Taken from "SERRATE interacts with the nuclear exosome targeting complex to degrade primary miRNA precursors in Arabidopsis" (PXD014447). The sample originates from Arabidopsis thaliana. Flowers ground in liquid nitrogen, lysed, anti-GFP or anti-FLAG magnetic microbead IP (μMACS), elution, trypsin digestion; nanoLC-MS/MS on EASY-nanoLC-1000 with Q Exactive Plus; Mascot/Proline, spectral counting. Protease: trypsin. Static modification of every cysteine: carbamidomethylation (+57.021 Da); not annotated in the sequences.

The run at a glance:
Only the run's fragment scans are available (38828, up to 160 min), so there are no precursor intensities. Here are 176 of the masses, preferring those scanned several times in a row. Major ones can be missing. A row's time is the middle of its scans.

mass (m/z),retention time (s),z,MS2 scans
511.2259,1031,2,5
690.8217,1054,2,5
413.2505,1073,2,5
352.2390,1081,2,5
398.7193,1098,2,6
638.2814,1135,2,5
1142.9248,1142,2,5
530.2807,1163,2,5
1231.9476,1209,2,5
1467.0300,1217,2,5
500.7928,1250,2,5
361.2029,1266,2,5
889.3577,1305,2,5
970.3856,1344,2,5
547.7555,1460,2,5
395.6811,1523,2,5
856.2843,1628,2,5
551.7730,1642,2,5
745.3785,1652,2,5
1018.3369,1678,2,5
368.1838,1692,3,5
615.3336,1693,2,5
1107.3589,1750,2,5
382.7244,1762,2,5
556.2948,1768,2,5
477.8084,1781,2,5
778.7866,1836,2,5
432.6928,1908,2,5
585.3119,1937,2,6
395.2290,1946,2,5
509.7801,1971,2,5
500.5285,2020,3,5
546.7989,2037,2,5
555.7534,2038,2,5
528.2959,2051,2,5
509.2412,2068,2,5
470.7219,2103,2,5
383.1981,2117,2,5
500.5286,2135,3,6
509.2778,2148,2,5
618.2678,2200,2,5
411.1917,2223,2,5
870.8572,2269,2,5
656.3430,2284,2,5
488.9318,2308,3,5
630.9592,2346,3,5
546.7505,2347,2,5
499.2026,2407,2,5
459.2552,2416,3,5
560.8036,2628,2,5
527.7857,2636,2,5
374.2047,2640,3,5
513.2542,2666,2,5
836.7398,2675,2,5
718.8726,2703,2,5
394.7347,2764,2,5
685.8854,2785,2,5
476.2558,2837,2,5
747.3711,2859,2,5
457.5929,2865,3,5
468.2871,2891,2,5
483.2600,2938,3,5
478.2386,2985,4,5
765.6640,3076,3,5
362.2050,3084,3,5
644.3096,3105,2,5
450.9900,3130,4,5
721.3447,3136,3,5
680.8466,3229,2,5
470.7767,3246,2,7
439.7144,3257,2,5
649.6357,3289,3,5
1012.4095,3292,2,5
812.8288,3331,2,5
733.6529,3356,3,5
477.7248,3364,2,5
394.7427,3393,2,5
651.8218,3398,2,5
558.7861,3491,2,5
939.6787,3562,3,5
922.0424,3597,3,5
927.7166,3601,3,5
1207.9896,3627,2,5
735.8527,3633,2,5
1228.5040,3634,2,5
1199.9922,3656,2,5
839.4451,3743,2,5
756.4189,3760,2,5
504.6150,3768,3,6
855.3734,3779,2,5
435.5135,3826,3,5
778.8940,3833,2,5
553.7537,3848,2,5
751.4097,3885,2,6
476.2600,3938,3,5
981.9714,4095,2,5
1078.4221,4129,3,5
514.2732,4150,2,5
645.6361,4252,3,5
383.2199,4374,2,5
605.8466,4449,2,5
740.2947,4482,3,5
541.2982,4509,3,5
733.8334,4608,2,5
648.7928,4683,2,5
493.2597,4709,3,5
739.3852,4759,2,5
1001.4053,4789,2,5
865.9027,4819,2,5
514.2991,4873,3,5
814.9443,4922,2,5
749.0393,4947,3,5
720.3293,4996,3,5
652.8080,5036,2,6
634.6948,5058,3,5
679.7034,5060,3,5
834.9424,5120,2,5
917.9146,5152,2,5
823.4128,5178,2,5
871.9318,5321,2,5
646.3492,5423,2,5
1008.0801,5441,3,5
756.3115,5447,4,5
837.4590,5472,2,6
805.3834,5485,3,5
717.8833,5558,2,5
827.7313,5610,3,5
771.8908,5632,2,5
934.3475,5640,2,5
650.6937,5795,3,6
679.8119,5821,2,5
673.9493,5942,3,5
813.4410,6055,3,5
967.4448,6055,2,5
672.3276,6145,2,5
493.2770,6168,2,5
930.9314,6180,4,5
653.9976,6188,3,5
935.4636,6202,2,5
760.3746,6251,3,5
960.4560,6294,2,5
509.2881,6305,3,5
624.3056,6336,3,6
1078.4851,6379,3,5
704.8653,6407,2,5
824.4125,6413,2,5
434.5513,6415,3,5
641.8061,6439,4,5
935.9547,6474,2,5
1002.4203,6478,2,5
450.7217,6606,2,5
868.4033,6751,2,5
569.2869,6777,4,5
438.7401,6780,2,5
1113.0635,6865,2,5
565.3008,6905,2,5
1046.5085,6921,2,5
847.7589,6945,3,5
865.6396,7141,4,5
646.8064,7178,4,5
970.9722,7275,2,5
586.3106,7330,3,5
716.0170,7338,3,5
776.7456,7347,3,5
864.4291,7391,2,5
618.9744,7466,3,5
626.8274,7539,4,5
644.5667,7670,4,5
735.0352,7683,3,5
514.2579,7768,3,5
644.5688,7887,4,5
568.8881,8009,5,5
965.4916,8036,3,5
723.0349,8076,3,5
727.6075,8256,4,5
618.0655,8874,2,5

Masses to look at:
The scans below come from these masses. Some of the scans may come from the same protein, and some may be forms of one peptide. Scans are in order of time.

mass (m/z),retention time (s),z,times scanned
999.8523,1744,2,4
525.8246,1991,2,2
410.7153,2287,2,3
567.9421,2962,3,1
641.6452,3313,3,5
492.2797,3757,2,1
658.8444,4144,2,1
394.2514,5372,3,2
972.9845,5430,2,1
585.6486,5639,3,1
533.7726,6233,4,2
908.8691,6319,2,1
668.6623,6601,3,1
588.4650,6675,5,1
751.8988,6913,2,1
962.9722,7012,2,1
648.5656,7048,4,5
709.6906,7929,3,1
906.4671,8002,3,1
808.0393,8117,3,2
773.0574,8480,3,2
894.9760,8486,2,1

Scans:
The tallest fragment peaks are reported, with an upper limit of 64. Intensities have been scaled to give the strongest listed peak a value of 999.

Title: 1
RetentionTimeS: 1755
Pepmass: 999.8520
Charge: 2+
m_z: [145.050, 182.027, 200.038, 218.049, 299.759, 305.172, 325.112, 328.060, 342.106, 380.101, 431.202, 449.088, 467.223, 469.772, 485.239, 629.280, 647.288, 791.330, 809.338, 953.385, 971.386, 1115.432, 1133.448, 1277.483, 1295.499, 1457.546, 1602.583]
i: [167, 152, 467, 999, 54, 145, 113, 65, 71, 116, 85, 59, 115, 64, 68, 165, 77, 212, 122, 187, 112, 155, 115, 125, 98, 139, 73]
Matched peaks: -
Candidate peptides: not identified

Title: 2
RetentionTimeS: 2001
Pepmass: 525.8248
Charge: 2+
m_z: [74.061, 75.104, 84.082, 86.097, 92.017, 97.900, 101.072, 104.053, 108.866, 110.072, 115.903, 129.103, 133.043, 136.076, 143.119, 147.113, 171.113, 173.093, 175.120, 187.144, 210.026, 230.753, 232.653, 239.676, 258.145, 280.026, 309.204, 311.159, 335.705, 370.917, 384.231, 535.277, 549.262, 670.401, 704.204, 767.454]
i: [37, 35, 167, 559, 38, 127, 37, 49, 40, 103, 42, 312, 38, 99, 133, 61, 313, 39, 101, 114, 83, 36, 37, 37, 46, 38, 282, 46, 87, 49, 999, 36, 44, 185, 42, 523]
Matched peaks: y1 175.120, y6 670.401, y6 2+ 335.705, y7 767.454, y7 2+ 384.231, b2 171.113, a2 143.119, imm. K-NH3 84.082, imm. L/I 86.097
Candidate peptides:
#1 AVIPPGKNVR | fairly confident
From: Photosystem II 22 kDa protein, chloroplastic (PSBS, Q9XF91)

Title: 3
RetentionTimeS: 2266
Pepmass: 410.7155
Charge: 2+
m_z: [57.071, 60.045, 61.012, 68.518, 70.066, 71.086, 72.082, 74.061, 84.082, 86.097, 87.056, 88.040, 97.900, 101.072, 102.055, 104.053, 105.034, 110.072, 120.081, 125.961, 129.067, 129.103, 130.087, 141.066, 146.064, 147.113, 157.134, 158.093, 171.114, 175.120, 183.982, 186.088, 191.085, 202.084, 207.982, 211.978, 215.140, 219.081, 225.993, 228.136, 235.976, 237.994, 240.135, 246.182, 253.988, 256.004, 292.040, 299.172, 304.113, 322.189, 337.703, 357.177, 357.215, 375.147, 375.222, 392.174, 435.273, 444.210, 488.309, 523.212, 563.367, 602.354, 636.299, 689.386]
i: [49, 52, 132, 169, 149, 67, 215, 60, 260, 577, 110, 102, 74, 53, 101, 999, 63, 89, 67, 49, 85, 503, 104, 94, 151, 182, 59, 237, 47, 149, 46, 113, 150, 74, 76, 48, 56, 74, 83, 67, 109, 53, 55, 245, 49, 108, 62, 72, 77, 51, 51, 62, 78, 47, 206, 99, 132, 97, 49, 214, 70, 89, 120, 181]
Matched peaks: y1 147.113, y2 246.182, y3 375.222, y4 488.309, y5 602.354, y6 689.386, b2 219.081, y1-H2O 129.103, y1-NH3 130.087, y3-H2O 357.215, a2 191.085, NIE internal 357.177, SNIE internal 444.210, imm. S 60.045, imm. V 72.082, imm. K-NH3 84.082, imm. L/I 86.097, imm. N 87.056, imm. E 102.055, imm. M 104.053
Candidate peptides:
#1 MSNIEVK | confident
From: NAB domain-containing protein (At1g64330, A0A5S9WRX0)
Looks chimeric with: NALMCGR/2 at m/z 411.19, with y1 175.120, b2 186.088, b3 299.172, y3 392.174, y4 523.212, y5 636.299

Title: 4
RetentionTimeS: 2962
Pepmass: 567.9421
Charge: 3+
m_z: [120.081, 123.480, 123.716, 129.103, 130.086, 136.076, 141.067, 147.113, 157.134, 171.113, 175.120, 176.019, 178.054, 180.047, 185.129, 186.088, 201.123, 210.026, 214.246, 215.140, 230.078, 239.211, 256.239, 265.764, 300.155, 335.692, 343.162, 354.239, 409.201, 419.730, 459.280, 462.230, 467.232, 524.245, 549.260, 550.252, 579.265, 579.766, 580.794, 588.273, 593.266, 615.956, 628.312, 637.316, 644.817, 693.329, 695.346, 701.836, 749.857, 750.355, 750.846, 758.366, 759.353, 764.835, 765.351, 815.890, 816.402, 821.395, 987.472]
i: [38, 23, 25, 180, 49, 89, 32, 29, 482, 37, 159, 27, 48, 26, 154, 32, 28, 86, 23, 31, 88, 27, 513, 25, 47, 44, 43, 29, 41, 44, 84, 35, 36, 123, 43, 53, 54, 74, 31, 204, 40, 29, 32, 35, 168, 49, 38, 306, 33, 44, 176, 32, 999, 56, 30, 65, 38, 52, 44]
Matched peaks: y1 175.120, y3 459.280, y6 2+ 409.201, y8 2+ 524.245, y9 2+ 588.273, y10 2+ 644.817, y11 2+ 701.836, y12 2+ 759.353, y13 2+ 815.890, b2 185.129, b3 300.155, y9-H2O 2+ 579.265, y9-NH3 2+ 579.766, y11-NH3 2+ 693.329, y12-H2O 2+ 750.355, y12-NH3 2+ 750.846, a2 157.134, DN internal 230.078, LDN internal 343.162
Candidate peptides:
#1 ALDNLQTENEDQRR | confident
From: Chaperonin CPN60-like 2, mitochondrial (At3g13860, Q93ZM7)

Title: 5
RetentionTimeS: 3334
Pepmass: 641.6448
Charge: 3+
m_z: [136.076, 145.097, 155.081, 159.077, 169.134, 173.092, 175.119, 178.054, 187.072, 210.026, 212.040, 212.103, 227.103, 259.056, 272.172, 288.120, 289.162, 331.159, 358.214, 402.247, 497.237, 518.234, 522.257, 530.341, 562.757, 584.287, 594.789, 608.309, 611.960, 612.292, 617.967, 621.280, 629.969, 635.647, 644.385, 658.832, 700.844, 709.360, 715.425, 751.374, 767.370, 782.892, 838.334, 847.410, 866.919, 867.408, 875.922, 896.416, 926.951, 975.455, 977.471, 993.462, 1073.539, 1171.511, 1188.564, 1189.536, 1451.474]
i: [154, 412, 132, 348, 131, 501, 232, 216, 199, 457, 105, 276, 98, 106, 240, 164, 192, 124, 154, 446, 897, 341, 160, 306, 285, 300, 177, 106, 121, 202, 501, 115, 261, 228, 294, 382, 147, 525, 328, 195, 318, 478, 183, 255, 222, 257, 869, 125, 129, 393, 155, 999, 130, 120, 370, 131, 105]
Matched peaks: y1 175.119, y2 289.162, y3 402.247, y4 530.341, y5 644.385, y6 715.425, y6 2+ 358.214, y9 1073.539, y10 1188.564, y10 2+ 594.789, y11 2+ 658.832, y12 2+ 709.360, y13 2+ 782.892, y14 2+ 847.410, y15 2+ 875.922, y15 3+ 584.287, y16 3+ 617.967, b2 173.092, y12-NH3 2+ 700.844, y15-H2O 2+ 866.919, y15-NH3 2+ 867.408, b2-H2O 155.081, b3-H2O 212.103, a2 145.097, prec-H2O 3+ 635.647, TG internal 159.077, GE internal 187.072, TGE internal 288.120
Candidate peptides:
#1 ATGEFTKDENDANKLNR | confident
From: Coatomer subunit beta-1 (At4g31480, Q9SV21) (or a close relative)

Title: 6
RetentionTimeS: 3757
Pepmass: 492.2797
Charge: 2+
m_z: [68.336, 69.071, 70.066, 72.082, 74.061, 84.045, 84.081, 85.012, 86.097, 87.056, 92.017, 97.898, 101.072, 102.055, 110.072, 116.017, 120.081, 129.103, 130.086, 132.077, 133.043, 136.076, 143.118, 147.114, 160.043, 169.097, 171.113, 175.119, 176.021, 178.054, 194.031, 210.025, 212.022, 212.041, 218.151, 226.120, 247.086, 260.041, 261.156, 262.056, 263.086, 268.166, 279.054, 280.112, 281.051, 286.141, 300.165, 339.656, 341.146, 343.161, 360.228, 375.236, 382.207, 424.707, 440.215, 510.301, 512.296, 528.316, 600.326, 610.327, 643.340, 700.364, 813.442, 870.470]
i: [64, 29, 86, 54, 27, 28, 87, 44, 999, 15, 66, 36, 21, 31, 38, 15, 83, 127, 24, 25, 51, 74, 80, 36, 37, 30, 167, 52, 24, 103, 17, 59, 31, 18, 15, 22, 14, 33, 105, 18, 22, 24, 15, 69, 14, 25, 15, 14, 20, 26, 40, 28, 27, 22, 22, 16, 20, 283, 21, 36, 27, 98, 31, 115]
Matched peaks: y1 147.114, y2 261.156, y3 360.228, y5 528.316, y6 643.340, y7 700.364, y8 813.442, y9 870.470, b2 171.113, y1-H2O 129.103, y1-NH3 130.086, a2 143.118, PA internal 169.097, PAV internal 268.166, LGD internal 286.141, GDPA internal 341.146, GLGD internal 343.161, PAVN internal 382.207, imm. P 70.066, imm. V 72.082, imm. K-NH3 84.081, imm. L/I 86.097, imm. N 87.056
Candidate peptides:
#1 IGLGDPAVNK | confident
From: Bifunctional inhibitor/plant lipid transfer protein/seed storage helical domain-containing protein (AN1_LOCUS7698, A0A654ESF6)

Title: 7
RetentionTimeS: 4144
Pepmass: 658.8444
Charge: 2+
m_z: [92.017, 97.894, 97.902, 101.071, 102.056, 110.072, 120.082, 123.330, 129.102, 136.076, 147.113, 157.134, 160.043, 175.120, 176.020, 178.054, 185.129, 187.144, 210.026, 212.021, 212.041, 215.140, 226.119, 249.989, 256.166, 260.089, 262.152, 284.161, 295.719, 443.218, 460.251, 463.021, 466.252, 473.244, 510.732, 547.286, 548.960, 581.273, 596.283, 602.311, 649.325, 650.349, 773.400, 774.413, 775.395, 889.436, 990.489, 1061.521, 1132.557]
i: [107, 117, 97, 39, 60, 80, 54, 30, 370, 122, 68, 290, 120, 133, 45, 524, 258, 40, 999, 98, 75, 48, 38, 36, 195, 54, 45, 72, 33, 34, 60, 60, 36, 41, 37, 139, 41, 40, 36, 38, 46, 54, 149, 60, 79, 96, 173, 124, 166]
Matched peaks: y1 175.120, y4 460.251, y5 547.286, y7 775.395, y8 889.436, y9 990.489, y10 1061.521, y11 1132.557, b2 185.129, b3 256.166, y4-NH3 443.218, a2 157.134, imm. E 102.056
Candidate peptides:
#1 ALAATNDISGVER | confident
From: hypothetical protein (AT9943_LOCUS4276, A0A7G2E5K6)

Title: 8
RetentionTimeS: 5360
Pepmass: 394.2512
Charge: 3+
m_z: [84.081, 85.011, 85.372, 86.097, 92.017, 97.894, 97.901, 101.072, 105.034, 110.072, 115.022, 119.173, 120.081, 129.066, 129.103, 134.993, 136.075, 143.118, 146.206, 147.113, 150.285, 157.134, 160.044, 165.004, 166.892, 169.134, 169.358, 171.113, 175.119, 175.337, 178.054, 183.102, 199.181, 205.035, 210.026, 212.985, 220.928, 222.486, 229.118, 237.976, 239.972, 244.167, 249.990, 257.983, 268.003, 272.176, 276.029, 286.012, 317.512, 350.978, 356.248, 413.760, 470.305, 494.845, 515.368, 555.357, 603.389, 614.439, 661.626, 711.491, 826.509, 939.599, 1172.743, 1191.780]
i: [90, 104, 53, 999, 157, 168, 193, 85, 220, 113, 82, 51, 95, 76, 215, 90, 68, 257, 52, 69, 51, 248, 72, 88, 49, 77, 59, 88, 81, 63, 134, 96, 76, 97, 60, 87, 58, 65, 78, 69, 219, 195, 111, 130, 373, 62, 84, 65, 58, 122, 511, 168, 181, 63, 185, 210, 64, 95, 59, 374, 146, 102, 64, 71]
Matched peaks: y1 175.119, y4 515.368, y5 614.439, y6 711.491, y6 2+ 356.248, y7 826.509, y7 2+ 413.760, y8 939.599, y8 2+ 470.305, y10 2+ 555.357, b2 129.066, a2 101.072, imm. K-NH3 84.081, imm. L/I 86.097
Candidate peptides:
#1 AGIIDPVKVIR | confident
From: Chaperonin CPN60-like 2, mitochondrial (At3g13860, Q93ZM7)

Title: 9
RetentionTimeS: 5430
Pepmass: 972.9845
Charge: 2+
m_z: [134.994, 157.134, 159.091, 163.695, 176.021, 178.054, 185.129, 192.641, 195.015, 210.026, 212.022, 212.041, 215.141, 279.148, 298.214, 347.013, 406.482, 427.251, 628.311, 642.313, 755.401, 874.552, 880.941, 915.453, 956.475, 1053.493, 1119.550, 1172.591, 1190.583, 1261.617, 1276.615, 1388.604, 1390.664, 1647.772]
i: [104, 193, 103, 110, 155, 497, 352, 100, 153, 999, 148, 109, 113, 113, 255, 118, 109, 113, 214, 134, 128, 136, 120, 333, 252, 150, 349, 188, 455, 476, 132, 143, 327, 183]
Matched peaks: y5 628.311, y8 956.475, y9 1119.550, y10 1190.583, y11 1261.617, y12 1390.664, y14 1647.772, y15 2+ 880.941, b2 185.129, b3 298.214, b4 427.251, b7 755.401, y10-H2O 1172.591, a2 157.134, TL internal 215.141
Candidate peptides:
#1 ALLEQEAAYNTLSQEHK | confident
From: NAB domain-containing protein (At1g64330, A0A5S9WRX0)

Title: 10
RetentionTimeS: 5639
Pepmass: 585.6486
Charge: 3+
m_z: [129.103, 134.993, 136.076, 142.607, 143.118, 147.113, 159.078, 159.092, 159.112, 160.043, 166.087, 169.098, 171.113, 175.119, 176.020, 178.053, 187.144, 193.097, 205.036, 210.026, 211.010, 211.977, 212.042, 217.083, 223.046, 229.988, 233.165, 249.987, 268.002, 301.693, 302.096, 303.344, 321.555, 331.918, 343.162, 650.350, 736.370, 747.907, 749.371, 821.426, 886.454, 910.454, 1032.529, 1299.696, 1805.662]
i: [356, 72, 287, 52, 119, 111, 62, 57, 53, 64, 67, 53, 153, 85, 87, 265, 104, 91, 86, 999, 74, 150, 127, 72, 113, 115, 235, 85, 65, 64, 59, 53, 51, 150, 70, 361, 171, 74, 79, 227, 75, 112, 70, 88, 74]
Compared with scan 6, the neutral mass is about 771.38 Da heavier. The peaks in common include that scan's b2 and y1. Shifted by that mass: scan 6's y2 to 1032.529 (y8 here), y5 to 1299.696 (y11 here).
Matched peaks: y1 147.113, y3 2+ 187.144, y8 1032.529, y11 1299.696, y11 2+ 650.350, y13 2+ 736.370, y15 2+ 821.426, b2 171.113, y1-H2O 129.103, a2 143.118, GLGD internal 343.162
Candidate peptides:
#1 IGLGDPAVNKCCPLLK | fairly confident
From: Bifunctional inhibitor/plant lipid transfer protein/seed storage helical domain-containing protein (AN1_LOCUS7698, A0A654ESF6)

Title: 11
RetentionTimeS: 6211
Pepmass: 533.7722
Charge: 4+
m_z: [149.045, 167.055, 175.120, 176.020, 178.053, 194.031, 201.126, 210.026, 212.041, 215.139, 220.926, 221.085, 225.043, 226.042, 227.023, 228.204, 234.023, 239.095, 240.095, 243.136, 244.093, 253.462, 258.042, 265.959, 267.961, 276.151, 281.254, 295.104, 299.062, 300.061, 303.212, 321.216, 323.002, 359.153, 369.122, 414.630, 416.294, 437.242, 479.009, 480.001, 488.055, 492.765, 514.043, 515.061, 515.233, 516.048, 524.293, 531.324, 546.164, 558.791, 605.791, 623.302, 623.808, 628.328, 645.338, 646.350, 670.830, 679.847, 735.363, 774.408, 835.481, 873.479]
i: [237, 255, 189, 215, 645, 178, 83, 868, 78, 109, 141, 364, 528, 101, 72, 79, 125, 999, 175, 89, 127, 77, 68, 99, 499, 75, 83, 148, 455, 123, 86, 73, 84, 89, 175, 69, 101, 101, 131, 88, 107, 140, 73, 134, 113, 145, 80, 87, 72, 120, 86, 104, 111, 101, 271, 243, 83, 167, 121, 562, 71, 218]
Matched peaks: y1 175.120, y2 303.212, y3 416.294, y4 531.324, y5 646.350, y6 774.408, y7 873.479, y7 2+ 437.242, y9 2+ 558.791, y10 2+ 623.302, b6 645.338, b12 2+ 679.847, y8-NH3 2+ 492.765, b5-NH3 515.233, b12-H2O 2+ 670.830, b13-NH3 2+ 735.363, y10 2+ isotope 623.808
Candidate peptides:
#1 KGMSQLELEDQVQDDLKR | confident
From: Coatomer subunit beta-1 (At4g31480, Q9SV21) (or a close relative)

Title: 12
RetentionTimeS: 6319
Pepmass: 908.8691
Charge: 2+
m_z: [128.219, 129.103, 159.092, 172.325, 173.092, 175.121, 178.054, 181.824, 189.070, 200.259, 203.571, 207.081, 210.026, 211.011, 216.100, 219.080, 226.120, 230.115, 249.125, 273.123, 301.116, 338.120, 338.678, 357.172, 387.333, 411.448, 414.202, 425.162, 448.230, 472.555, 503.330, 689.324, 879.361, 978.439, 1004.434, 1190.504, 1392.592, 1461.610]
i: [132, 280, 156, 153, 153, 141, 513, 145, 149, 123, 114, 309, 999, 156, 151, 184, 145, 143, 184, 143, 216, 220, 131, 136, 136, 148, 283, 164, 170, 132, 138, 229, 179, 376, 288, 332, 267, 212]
Matched peaks: y2 207.081, y3 338.120, b8 879.361, b9 978.439, b11 1190.504, b13 1392.592, y2-H2O 189.070, b14-H2O 1461.610, PNHV internal 448.230
Candidate peptides:
#1 ADENTPNHVPDMASMGM | fairly confident
From: Chaperonin CPN60-like 2, mitochondrial (At3g13860, Q93ZM7)

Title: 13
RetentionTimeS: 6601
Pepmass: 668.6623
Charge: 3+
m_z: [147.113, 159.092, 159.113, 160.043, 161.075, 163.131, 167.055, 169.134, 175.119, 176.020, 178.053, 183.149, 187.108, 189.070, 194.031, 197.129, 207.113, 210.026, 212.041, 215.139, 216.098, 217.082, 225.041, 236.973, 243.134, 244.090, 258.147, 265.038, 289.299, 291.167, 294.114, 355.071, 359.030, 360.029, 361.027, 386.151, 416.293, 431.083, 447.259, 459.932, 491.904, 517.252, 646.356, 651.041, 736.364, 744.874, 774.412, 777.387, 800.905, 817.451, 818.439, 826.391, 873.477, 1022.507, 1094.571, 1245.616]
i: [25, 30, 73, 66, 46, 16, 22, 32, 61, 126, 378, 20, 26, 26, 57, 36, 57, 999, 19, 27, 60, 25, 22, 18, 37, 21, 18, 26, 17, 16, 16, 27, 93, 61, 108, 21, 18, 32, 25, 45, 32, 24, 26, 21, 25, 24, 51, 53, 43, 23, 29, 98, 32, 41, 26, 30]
Compared with scan 11, this peptide measures about 128.09 Da lighter. Shared peaks include scan 11's y1, y3, y5, y6 and y7. Moved by the same mass: that scan's b6 to 517.252 (b5 here).
Matched peaks: y1 175.119, y3 416.293, y5 646.356, y6 774.412, y7 873.477, y10 1245.616, y13 2+ 800.905, b2 189.070, b5 517.252, b4-H2O 386.151, a2 161.075
Candidate peptides:
#1 GMSQLELEDQVQDDLKR | fairly confident
From: Coatomer subunit beta-1 (At4g31480, Q9SV21) (or a close relative)

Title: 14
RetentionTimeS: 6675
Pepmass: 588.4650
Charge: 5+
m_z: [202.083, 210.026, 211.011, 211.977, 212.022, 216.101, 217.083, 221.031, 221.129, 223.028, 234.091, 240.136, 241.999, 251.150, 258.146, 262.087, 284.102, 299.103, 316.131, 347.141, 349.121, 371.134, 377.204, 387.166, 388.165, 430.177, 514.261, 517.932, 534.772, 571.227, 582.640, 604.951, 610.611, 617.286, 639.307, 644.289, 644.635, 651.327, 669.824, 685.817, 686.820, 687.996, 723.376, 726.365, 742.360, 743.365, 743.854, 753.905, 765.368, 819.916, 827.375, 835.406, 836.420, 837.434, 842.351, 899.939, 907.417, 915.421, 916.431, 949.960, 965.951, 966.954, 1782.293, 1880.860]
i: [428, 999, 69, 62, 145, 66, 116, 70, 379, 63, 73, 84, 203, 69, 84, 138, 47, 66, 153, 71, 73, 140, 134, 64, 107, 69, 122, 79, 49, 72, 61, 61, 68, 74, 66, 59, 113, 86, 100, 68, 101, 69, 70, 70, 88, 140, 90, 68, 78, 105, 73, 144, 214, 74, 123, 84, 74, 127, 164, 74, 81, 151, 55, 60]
Matched peaks: -
Candidate peptides: no confident match

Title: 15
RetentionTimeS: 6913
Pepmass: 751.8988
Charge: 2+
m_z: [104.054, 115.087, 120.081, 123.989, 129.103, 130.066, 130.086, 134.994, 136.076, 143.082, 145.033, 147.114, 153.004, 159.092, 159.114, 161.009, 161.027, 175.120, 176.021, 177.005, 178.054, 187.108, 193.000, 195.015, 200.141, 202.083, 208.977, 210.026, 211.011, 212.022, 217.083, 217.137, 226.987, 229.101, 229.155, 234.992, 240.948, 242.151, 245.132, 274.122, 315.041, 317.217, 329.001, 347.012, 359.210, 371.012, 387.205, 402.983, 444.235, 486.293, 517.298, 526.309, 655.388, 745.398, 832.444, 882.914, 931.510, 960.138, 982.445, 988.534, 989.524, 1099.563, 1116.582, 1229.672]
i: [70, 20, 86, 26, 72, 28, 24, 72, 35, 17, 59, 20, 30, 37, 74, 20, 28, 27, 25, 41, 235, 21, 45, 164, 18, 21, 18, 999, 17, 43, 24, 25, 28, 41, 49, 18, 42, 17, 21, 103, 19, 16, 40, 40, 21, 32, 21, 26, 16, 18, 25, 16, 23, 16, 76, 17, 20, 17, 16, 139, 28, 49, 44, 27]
Matched peaks: y1 147.114, y3 317.217, y5 517.298, y7 745.398, y8 832.444, y9 931.510, y10 988.534, y11 1116.582, y12 1229.672, b2 143.082, b3 274.122, b4 387.205, y1-H2O 129.103, y1-NH3 130.086, y2-NH3 229.155, y11-NH3 1099.563, a2 115.087, a4 359.210, imm. M 104.054
Candidate peptides:
#1 AAMLQGVSEVAEAVK | confident
From: Chaperonin CPN60-like 2, mitochondrial (At3g13860, Q93ZM7)

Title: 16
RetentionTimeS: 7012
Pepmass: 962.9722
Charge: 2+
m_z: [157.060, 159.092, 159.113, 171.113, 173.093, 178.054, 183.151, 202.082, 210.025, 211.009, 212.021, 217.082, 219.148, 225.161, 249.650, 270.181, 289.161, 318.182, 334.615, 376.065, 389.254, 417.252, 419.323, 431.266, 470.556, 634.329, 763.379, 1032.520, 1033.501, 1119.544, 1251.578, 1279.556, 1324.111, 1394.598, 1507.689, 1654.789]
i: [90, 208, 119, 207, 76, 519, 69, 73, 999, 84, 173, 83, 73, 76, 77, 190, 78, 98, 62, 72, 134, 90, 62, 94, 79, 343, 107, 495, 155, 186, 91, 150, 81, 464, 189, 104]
Matched peaks: y3 289.161, y6 634.329, y7 763.379, y10 1032.520, y11 1119.544, y12 1279.556, y13 1394.598, y14 1507.689, b2 171.113, b3 270.181, b4 417.252, a4 389.254, AVF internal 318.182, AVFI internal 431.266
Candidate peptides:
#1 VAVFIDCSPTAEPTFGGR with an M+1 precursor | confident
From: Ribosomal RNA-processing protein 42 (MLP3.20, Q9SSE1)

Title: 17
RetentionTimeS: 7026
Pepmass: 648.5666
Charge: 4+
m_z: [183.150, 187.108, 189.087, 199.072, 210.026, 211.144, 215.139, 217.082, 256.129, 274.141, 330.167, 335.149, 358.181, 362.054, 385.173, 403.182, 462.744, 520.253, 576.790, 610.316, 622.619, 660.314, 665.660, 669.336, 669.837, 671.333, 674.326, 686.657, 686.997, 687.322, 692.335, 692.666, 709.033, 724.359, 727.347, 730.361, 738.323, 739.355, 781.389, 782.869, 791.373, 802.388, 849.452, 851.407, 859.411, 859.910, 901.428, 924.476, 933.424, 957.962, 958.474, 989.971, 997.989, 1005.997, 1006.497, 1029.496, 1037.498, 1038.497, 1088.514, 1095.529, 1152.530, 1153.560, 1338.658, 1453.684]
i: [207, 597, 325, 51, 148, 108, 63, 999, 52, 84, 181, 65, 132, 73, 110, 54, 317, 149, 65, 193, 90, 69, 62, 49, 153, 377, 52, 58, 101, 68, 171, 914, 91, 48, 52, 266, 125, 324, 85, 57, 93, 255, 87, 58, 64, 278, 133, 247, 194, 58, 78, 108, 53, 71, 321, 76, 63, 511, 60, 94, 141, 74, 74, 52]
Matched peaks: -
Candidate peptides: none found

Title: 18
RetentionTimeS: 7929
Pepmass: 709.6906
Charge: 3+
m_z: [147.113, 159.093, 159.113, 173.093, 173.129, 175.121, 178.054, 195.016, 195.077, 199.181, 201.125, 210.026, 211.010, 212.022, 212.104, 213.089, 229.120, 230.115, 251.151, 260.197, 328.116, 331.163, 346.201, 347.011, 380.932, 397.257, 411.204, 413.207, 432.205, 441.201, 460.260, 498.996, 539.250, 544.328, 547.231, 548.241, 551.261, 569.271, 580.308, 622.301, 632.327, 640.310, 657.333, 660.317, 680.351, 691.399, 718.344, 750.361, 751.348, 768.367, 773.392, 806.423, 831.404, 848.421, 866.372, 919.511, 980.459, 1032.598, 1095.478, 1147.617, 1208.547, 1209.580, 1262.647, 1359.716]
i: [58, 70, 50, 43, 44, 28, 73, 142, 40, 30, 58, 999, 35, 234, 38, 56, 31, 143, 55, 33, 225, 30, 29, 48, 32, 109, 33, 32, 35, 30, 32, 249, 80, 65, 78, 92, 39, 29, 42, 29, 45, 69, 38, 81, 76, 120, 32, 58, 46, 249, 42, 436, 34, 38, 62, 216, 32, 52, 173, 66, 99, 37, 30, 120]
Matched peaks: y1 147.113, y2 260.197, y3 397.257, y4 544.328, y5 691.399, y5 2+ 346.201, y6 806.423, y7 919.511, y7 2+ 460.260, y8 1032.598, y9 1147.617, y10 1262.647, y11 1359.716, y11 2+ 680.351, y14 2+ 848.421, b2 230.115, b3 331.163, b4 432.205, b5 569.271, b6 640.310, b7 768.367, b9 980.459, b10 1095.478, b10 2+ 548.241, b11 1208.547, b2-H2O 212.104, b2-NH3 213.089, b5-H2O 551.261, b6-H2O 622.301, b7-H2O 750.361, b7-NH3 751.348, DL-CO internal 201.125, DL internal 229.120, HL internal 251.151, PDD internal 328.116, PDDL internal 441.201, DFFH internal 547.231
Candidate peptides:
#1 TQTTHAQPDDLIDFFHLK | confident
From: Coatomer subunit beta-1 (At4g31480, Q9SV21) (or a close relative)

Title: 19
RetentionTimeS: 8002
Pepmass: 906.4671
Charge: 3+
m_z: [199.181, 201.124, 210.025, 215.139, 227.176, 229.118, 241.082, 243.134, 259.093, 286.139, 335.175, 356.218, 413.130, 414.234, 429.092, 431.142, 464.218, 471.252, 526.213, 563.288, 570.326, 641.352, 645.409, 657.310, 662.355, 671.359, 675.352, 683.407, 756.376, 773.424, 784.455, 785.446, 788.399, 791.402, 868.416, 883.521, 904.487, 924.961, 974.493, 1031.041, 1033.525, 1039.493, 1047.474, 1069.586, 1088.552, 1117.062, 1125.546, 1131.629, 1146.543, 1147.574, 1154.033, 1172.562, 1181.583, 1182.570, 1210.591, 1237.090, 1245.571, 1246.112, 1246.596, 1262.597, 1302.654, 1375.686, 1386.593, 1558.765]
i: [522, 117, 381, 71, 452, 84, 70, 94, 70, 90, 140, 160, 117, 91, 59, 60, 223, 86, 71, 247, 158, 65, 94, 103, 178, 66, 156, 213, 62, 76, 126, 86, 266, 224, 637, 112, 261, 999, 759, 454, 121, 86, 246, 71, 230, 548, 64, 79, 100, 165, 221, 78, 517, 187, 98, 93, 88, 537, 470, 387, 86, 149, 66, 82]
Matched peaks: y3 335.175, y4 464.218, y5 563.288, y6 662.355, y7 791.402, y8 904.487, y9 1033.525, y10 1147.574, y11 1262.597, y12 1375.686, b4 414.234, b5 471.252, b6 570.326, b7 683.407, b8 784.455, b9 883.521, b11 1069.586, b14 2+ 671.359, y11-NH3 1245.571, EGV internal 286.139
Candidate peptides:
#1 VGKEGVITVADGNTLDNELEVVEGMK with an M+1 precursor | confident
From: Chaperonin CPN60-like 2, mitochondrial (At3g13860, Q93ZM7)

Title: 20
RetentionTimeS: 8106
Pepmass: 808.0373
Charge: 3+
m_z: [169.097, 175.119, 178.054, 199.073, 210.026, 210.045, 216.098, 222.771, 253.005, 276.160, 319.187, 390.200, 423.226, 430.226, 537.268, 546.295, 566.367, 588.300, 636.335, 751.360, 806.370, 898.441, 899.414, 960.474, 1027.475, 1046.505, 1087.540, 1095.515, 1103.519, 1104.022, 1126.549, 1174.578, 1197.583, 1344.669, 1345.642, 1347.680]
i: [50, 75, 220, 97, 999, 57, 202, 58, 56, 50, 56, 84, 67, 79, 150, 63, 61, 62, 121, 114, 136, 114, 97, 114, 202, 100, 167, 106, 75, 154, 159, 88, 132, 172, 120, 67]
Matched peaks: -
Candidate peptides: unknown

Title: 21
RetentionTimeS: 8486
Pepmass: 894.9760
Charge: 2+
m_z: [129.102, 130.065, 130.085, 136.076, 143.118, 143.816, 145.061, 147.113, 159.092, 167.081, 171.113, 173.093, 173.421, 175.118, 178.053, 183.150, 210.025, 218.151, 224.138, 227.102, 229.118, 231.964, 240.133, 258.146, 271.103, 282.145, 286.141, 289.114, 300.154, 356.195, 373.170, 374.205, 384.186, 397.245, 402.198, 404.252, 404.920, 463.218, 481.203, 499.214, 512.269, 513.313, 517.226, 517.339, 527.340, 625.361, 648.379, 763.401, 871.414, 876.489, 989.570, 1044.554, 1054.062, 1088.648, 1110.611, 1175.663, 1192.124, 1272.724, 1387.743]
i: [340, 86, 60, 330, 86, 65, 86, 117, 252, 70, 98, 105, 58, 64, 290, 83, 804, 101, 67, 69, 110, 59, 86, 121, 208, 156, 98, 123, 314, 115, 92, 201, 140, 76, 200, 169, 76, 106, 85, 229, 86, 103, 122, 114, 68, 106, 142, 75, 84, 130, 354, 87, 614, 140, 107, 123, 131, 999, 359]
Matched peaks: y1 147.113, y2 218.151, y4 404.252, y5 517.339, y6 648.379, y7 763.401, y8 876.489, y9 989.570, y10 1088.648, y11 1175.663, y12 1272.724, y13 1387.743, b2 145.061, b4 289.114, b5 402.198, b6 517.226, y1-H2O 129.102, y1-NH3 130.085, b4-H2O 271.103, b5-H2O 384.186, b6-H2O 499.214, a5 374.205, GL-CO internal 143.118, GL internal 171.113, LD internal 229.118, SGL-H2O internal 240.133, SGL internal 258.146, GLD internal 286.141, SGLD internal 373.170, PSVI internal 397.245, PSVILD internal 625.361
Candidate peptides:
#1 SGSGLDPSVILDMISVAK | confident
From: Ribosomal RNA-processing protein 42 (MLP3.20, Q9SSE1)

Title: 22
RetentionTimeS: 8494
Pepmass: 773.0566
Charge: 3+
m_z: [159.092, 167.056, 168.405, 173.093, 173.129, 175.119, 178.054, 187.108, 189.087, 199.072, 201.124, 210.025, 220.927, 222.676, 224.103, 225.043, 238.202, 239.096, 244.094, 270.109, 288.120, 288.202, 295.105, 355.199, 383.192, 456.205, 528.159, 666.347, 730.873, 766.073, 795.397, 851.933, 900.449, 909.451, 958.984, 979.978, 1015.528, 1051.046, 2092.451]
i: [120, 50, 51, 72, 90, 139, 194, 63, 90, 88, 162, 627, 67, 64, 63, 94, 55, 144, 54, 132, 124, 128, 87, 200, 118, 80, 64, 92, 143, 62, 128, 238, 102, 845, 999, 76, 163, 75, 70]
Matched peaks: y1 175.119, y11 2+ 666.347, y12 2+ 730.873, y13 2+ 795.397, y14 2+ 851.933, y15 2+ 909.451, y16 2+ 958.984, y17 2+ 1015.528, y18 2+ 1051.046, b3 288.120, y15-H2O 2+ 900.449, b2-H2O 199.072, b3-H2O 270.109, b4-H2O 383.192, a2 189.087, TV-CO internal 173.129, TV internal 201.124, NE internal 244.094
Candidate peptides:
#1 ESAIVDLEETVESLRNEVER | fairly confident
From: NAB domain-containing protein (At1g64330, A0A5S9WRX0)

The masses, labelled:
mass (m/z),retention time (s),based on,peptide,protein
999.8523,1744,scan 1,unknown,-
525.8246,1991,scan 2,AVIPPGKNVR,PSBS
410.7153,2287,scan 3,MSNIEVK,NAB domain-containing protein (A0A5S9WRX0)
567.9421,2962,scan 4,ALDNLQTENEDQRR,At3g13860
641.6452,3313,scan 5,ATGEFTKDENDANKLNR,At4g31480 (or a close relative)
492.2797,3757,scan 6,IGLGDPAVNK,Bifunctional inhibitor/plant lipid transfer protein/seed storage helical domain-containing protein (A0A654ESF6)
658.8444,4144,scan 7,ALAATNDISGVER,hypothetical protein (A0A7G2E5K6)
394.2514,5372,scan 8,AGIIDPVKVIR,At3g13860
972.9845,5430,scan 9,ALLEQEAAYNTLSQEHK,NAB domain-containing protein (A0A5S9WRX0)
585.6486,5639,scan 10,IGLGDPAVNKCCPLLK,Bifunctional inhibitor/plant lipid transfer protein/seed storage helical domain-containing protein (A0A654ESF6)
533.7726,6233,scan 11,KGMSQLELEDQVQDDLKR,At4g31480 (or a close relative)
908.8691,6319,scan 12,ADENTPNHVPDMASMGM,At3g13860
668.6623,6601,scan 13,GMSQLELEDQVQDDLKR,At4g31480 (or a close relative)
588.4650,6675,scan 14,unknown,-
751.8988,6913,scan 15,AAMLQGVSEVAEAVK,At3g13860
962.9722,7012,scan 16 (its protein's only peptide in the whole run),VAVFIDCSPTAEPTFGGR with an M+1 precursor,MLP3.20 (rests on one peptide)
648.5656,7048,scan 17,unknown,-
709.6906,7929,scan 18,TQTTHAQPDDLIDFFHLK,At4g31480 (or a close relative)
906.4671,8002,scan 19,VGKEGVITVADGNTLDNELEVVEGMK with an M+1 precursor,At3g13860
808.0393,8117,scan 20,unknown,-
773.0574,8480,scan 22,ESAIVDLEETVESLRNEVER,NAB domain-containing protein (A0A5S9WRX0)
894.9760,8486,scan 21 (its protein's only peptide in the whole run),SGSGLDPSVILDMISVAK,MLP3.20 (rests on one peptide)

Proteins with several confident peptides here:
- Scans 3, 9 and 22: 3 peptides of NAB domain-containing protein (At1g64330, A0A5S9WRX0). These scans cover residues 266-282, 334-353 and 365-371 of its 555 residues.
- Scans 4, 8, 12, 15 and 19: 5 peptides of Chaperonin CPN60-like 2, mitochondrial (At3g13860, Q93ZM7). These scans cover residues 44-58, 199-224, 455-468, 522-532 and 556-572 of its 572 residues.
- Scans 5, 11, 13 and 18: 4 peptides of Coatomer subunit beta-1 (At4g31480, Q9SV21). These scans cover residues 662-679 and 682-716 of its 948 residues. Each could also come from a close relative.
- Scans 6 and 10: 2 peptides of Bifunctional inhibitor/plant lipid transfer protein/seed storage helical domain-containing protein (AN1_LOCUS7698, A0A654ESF6). These scans cover residues 228-243 of its 291 residues.
- Scans 16 and 21: 2 peptides of Ribosomal RNA-processing protein 42 (MLP3.20, Q9SSE1). These scans cover residues 76-93 and 256-273 of its 297 residues.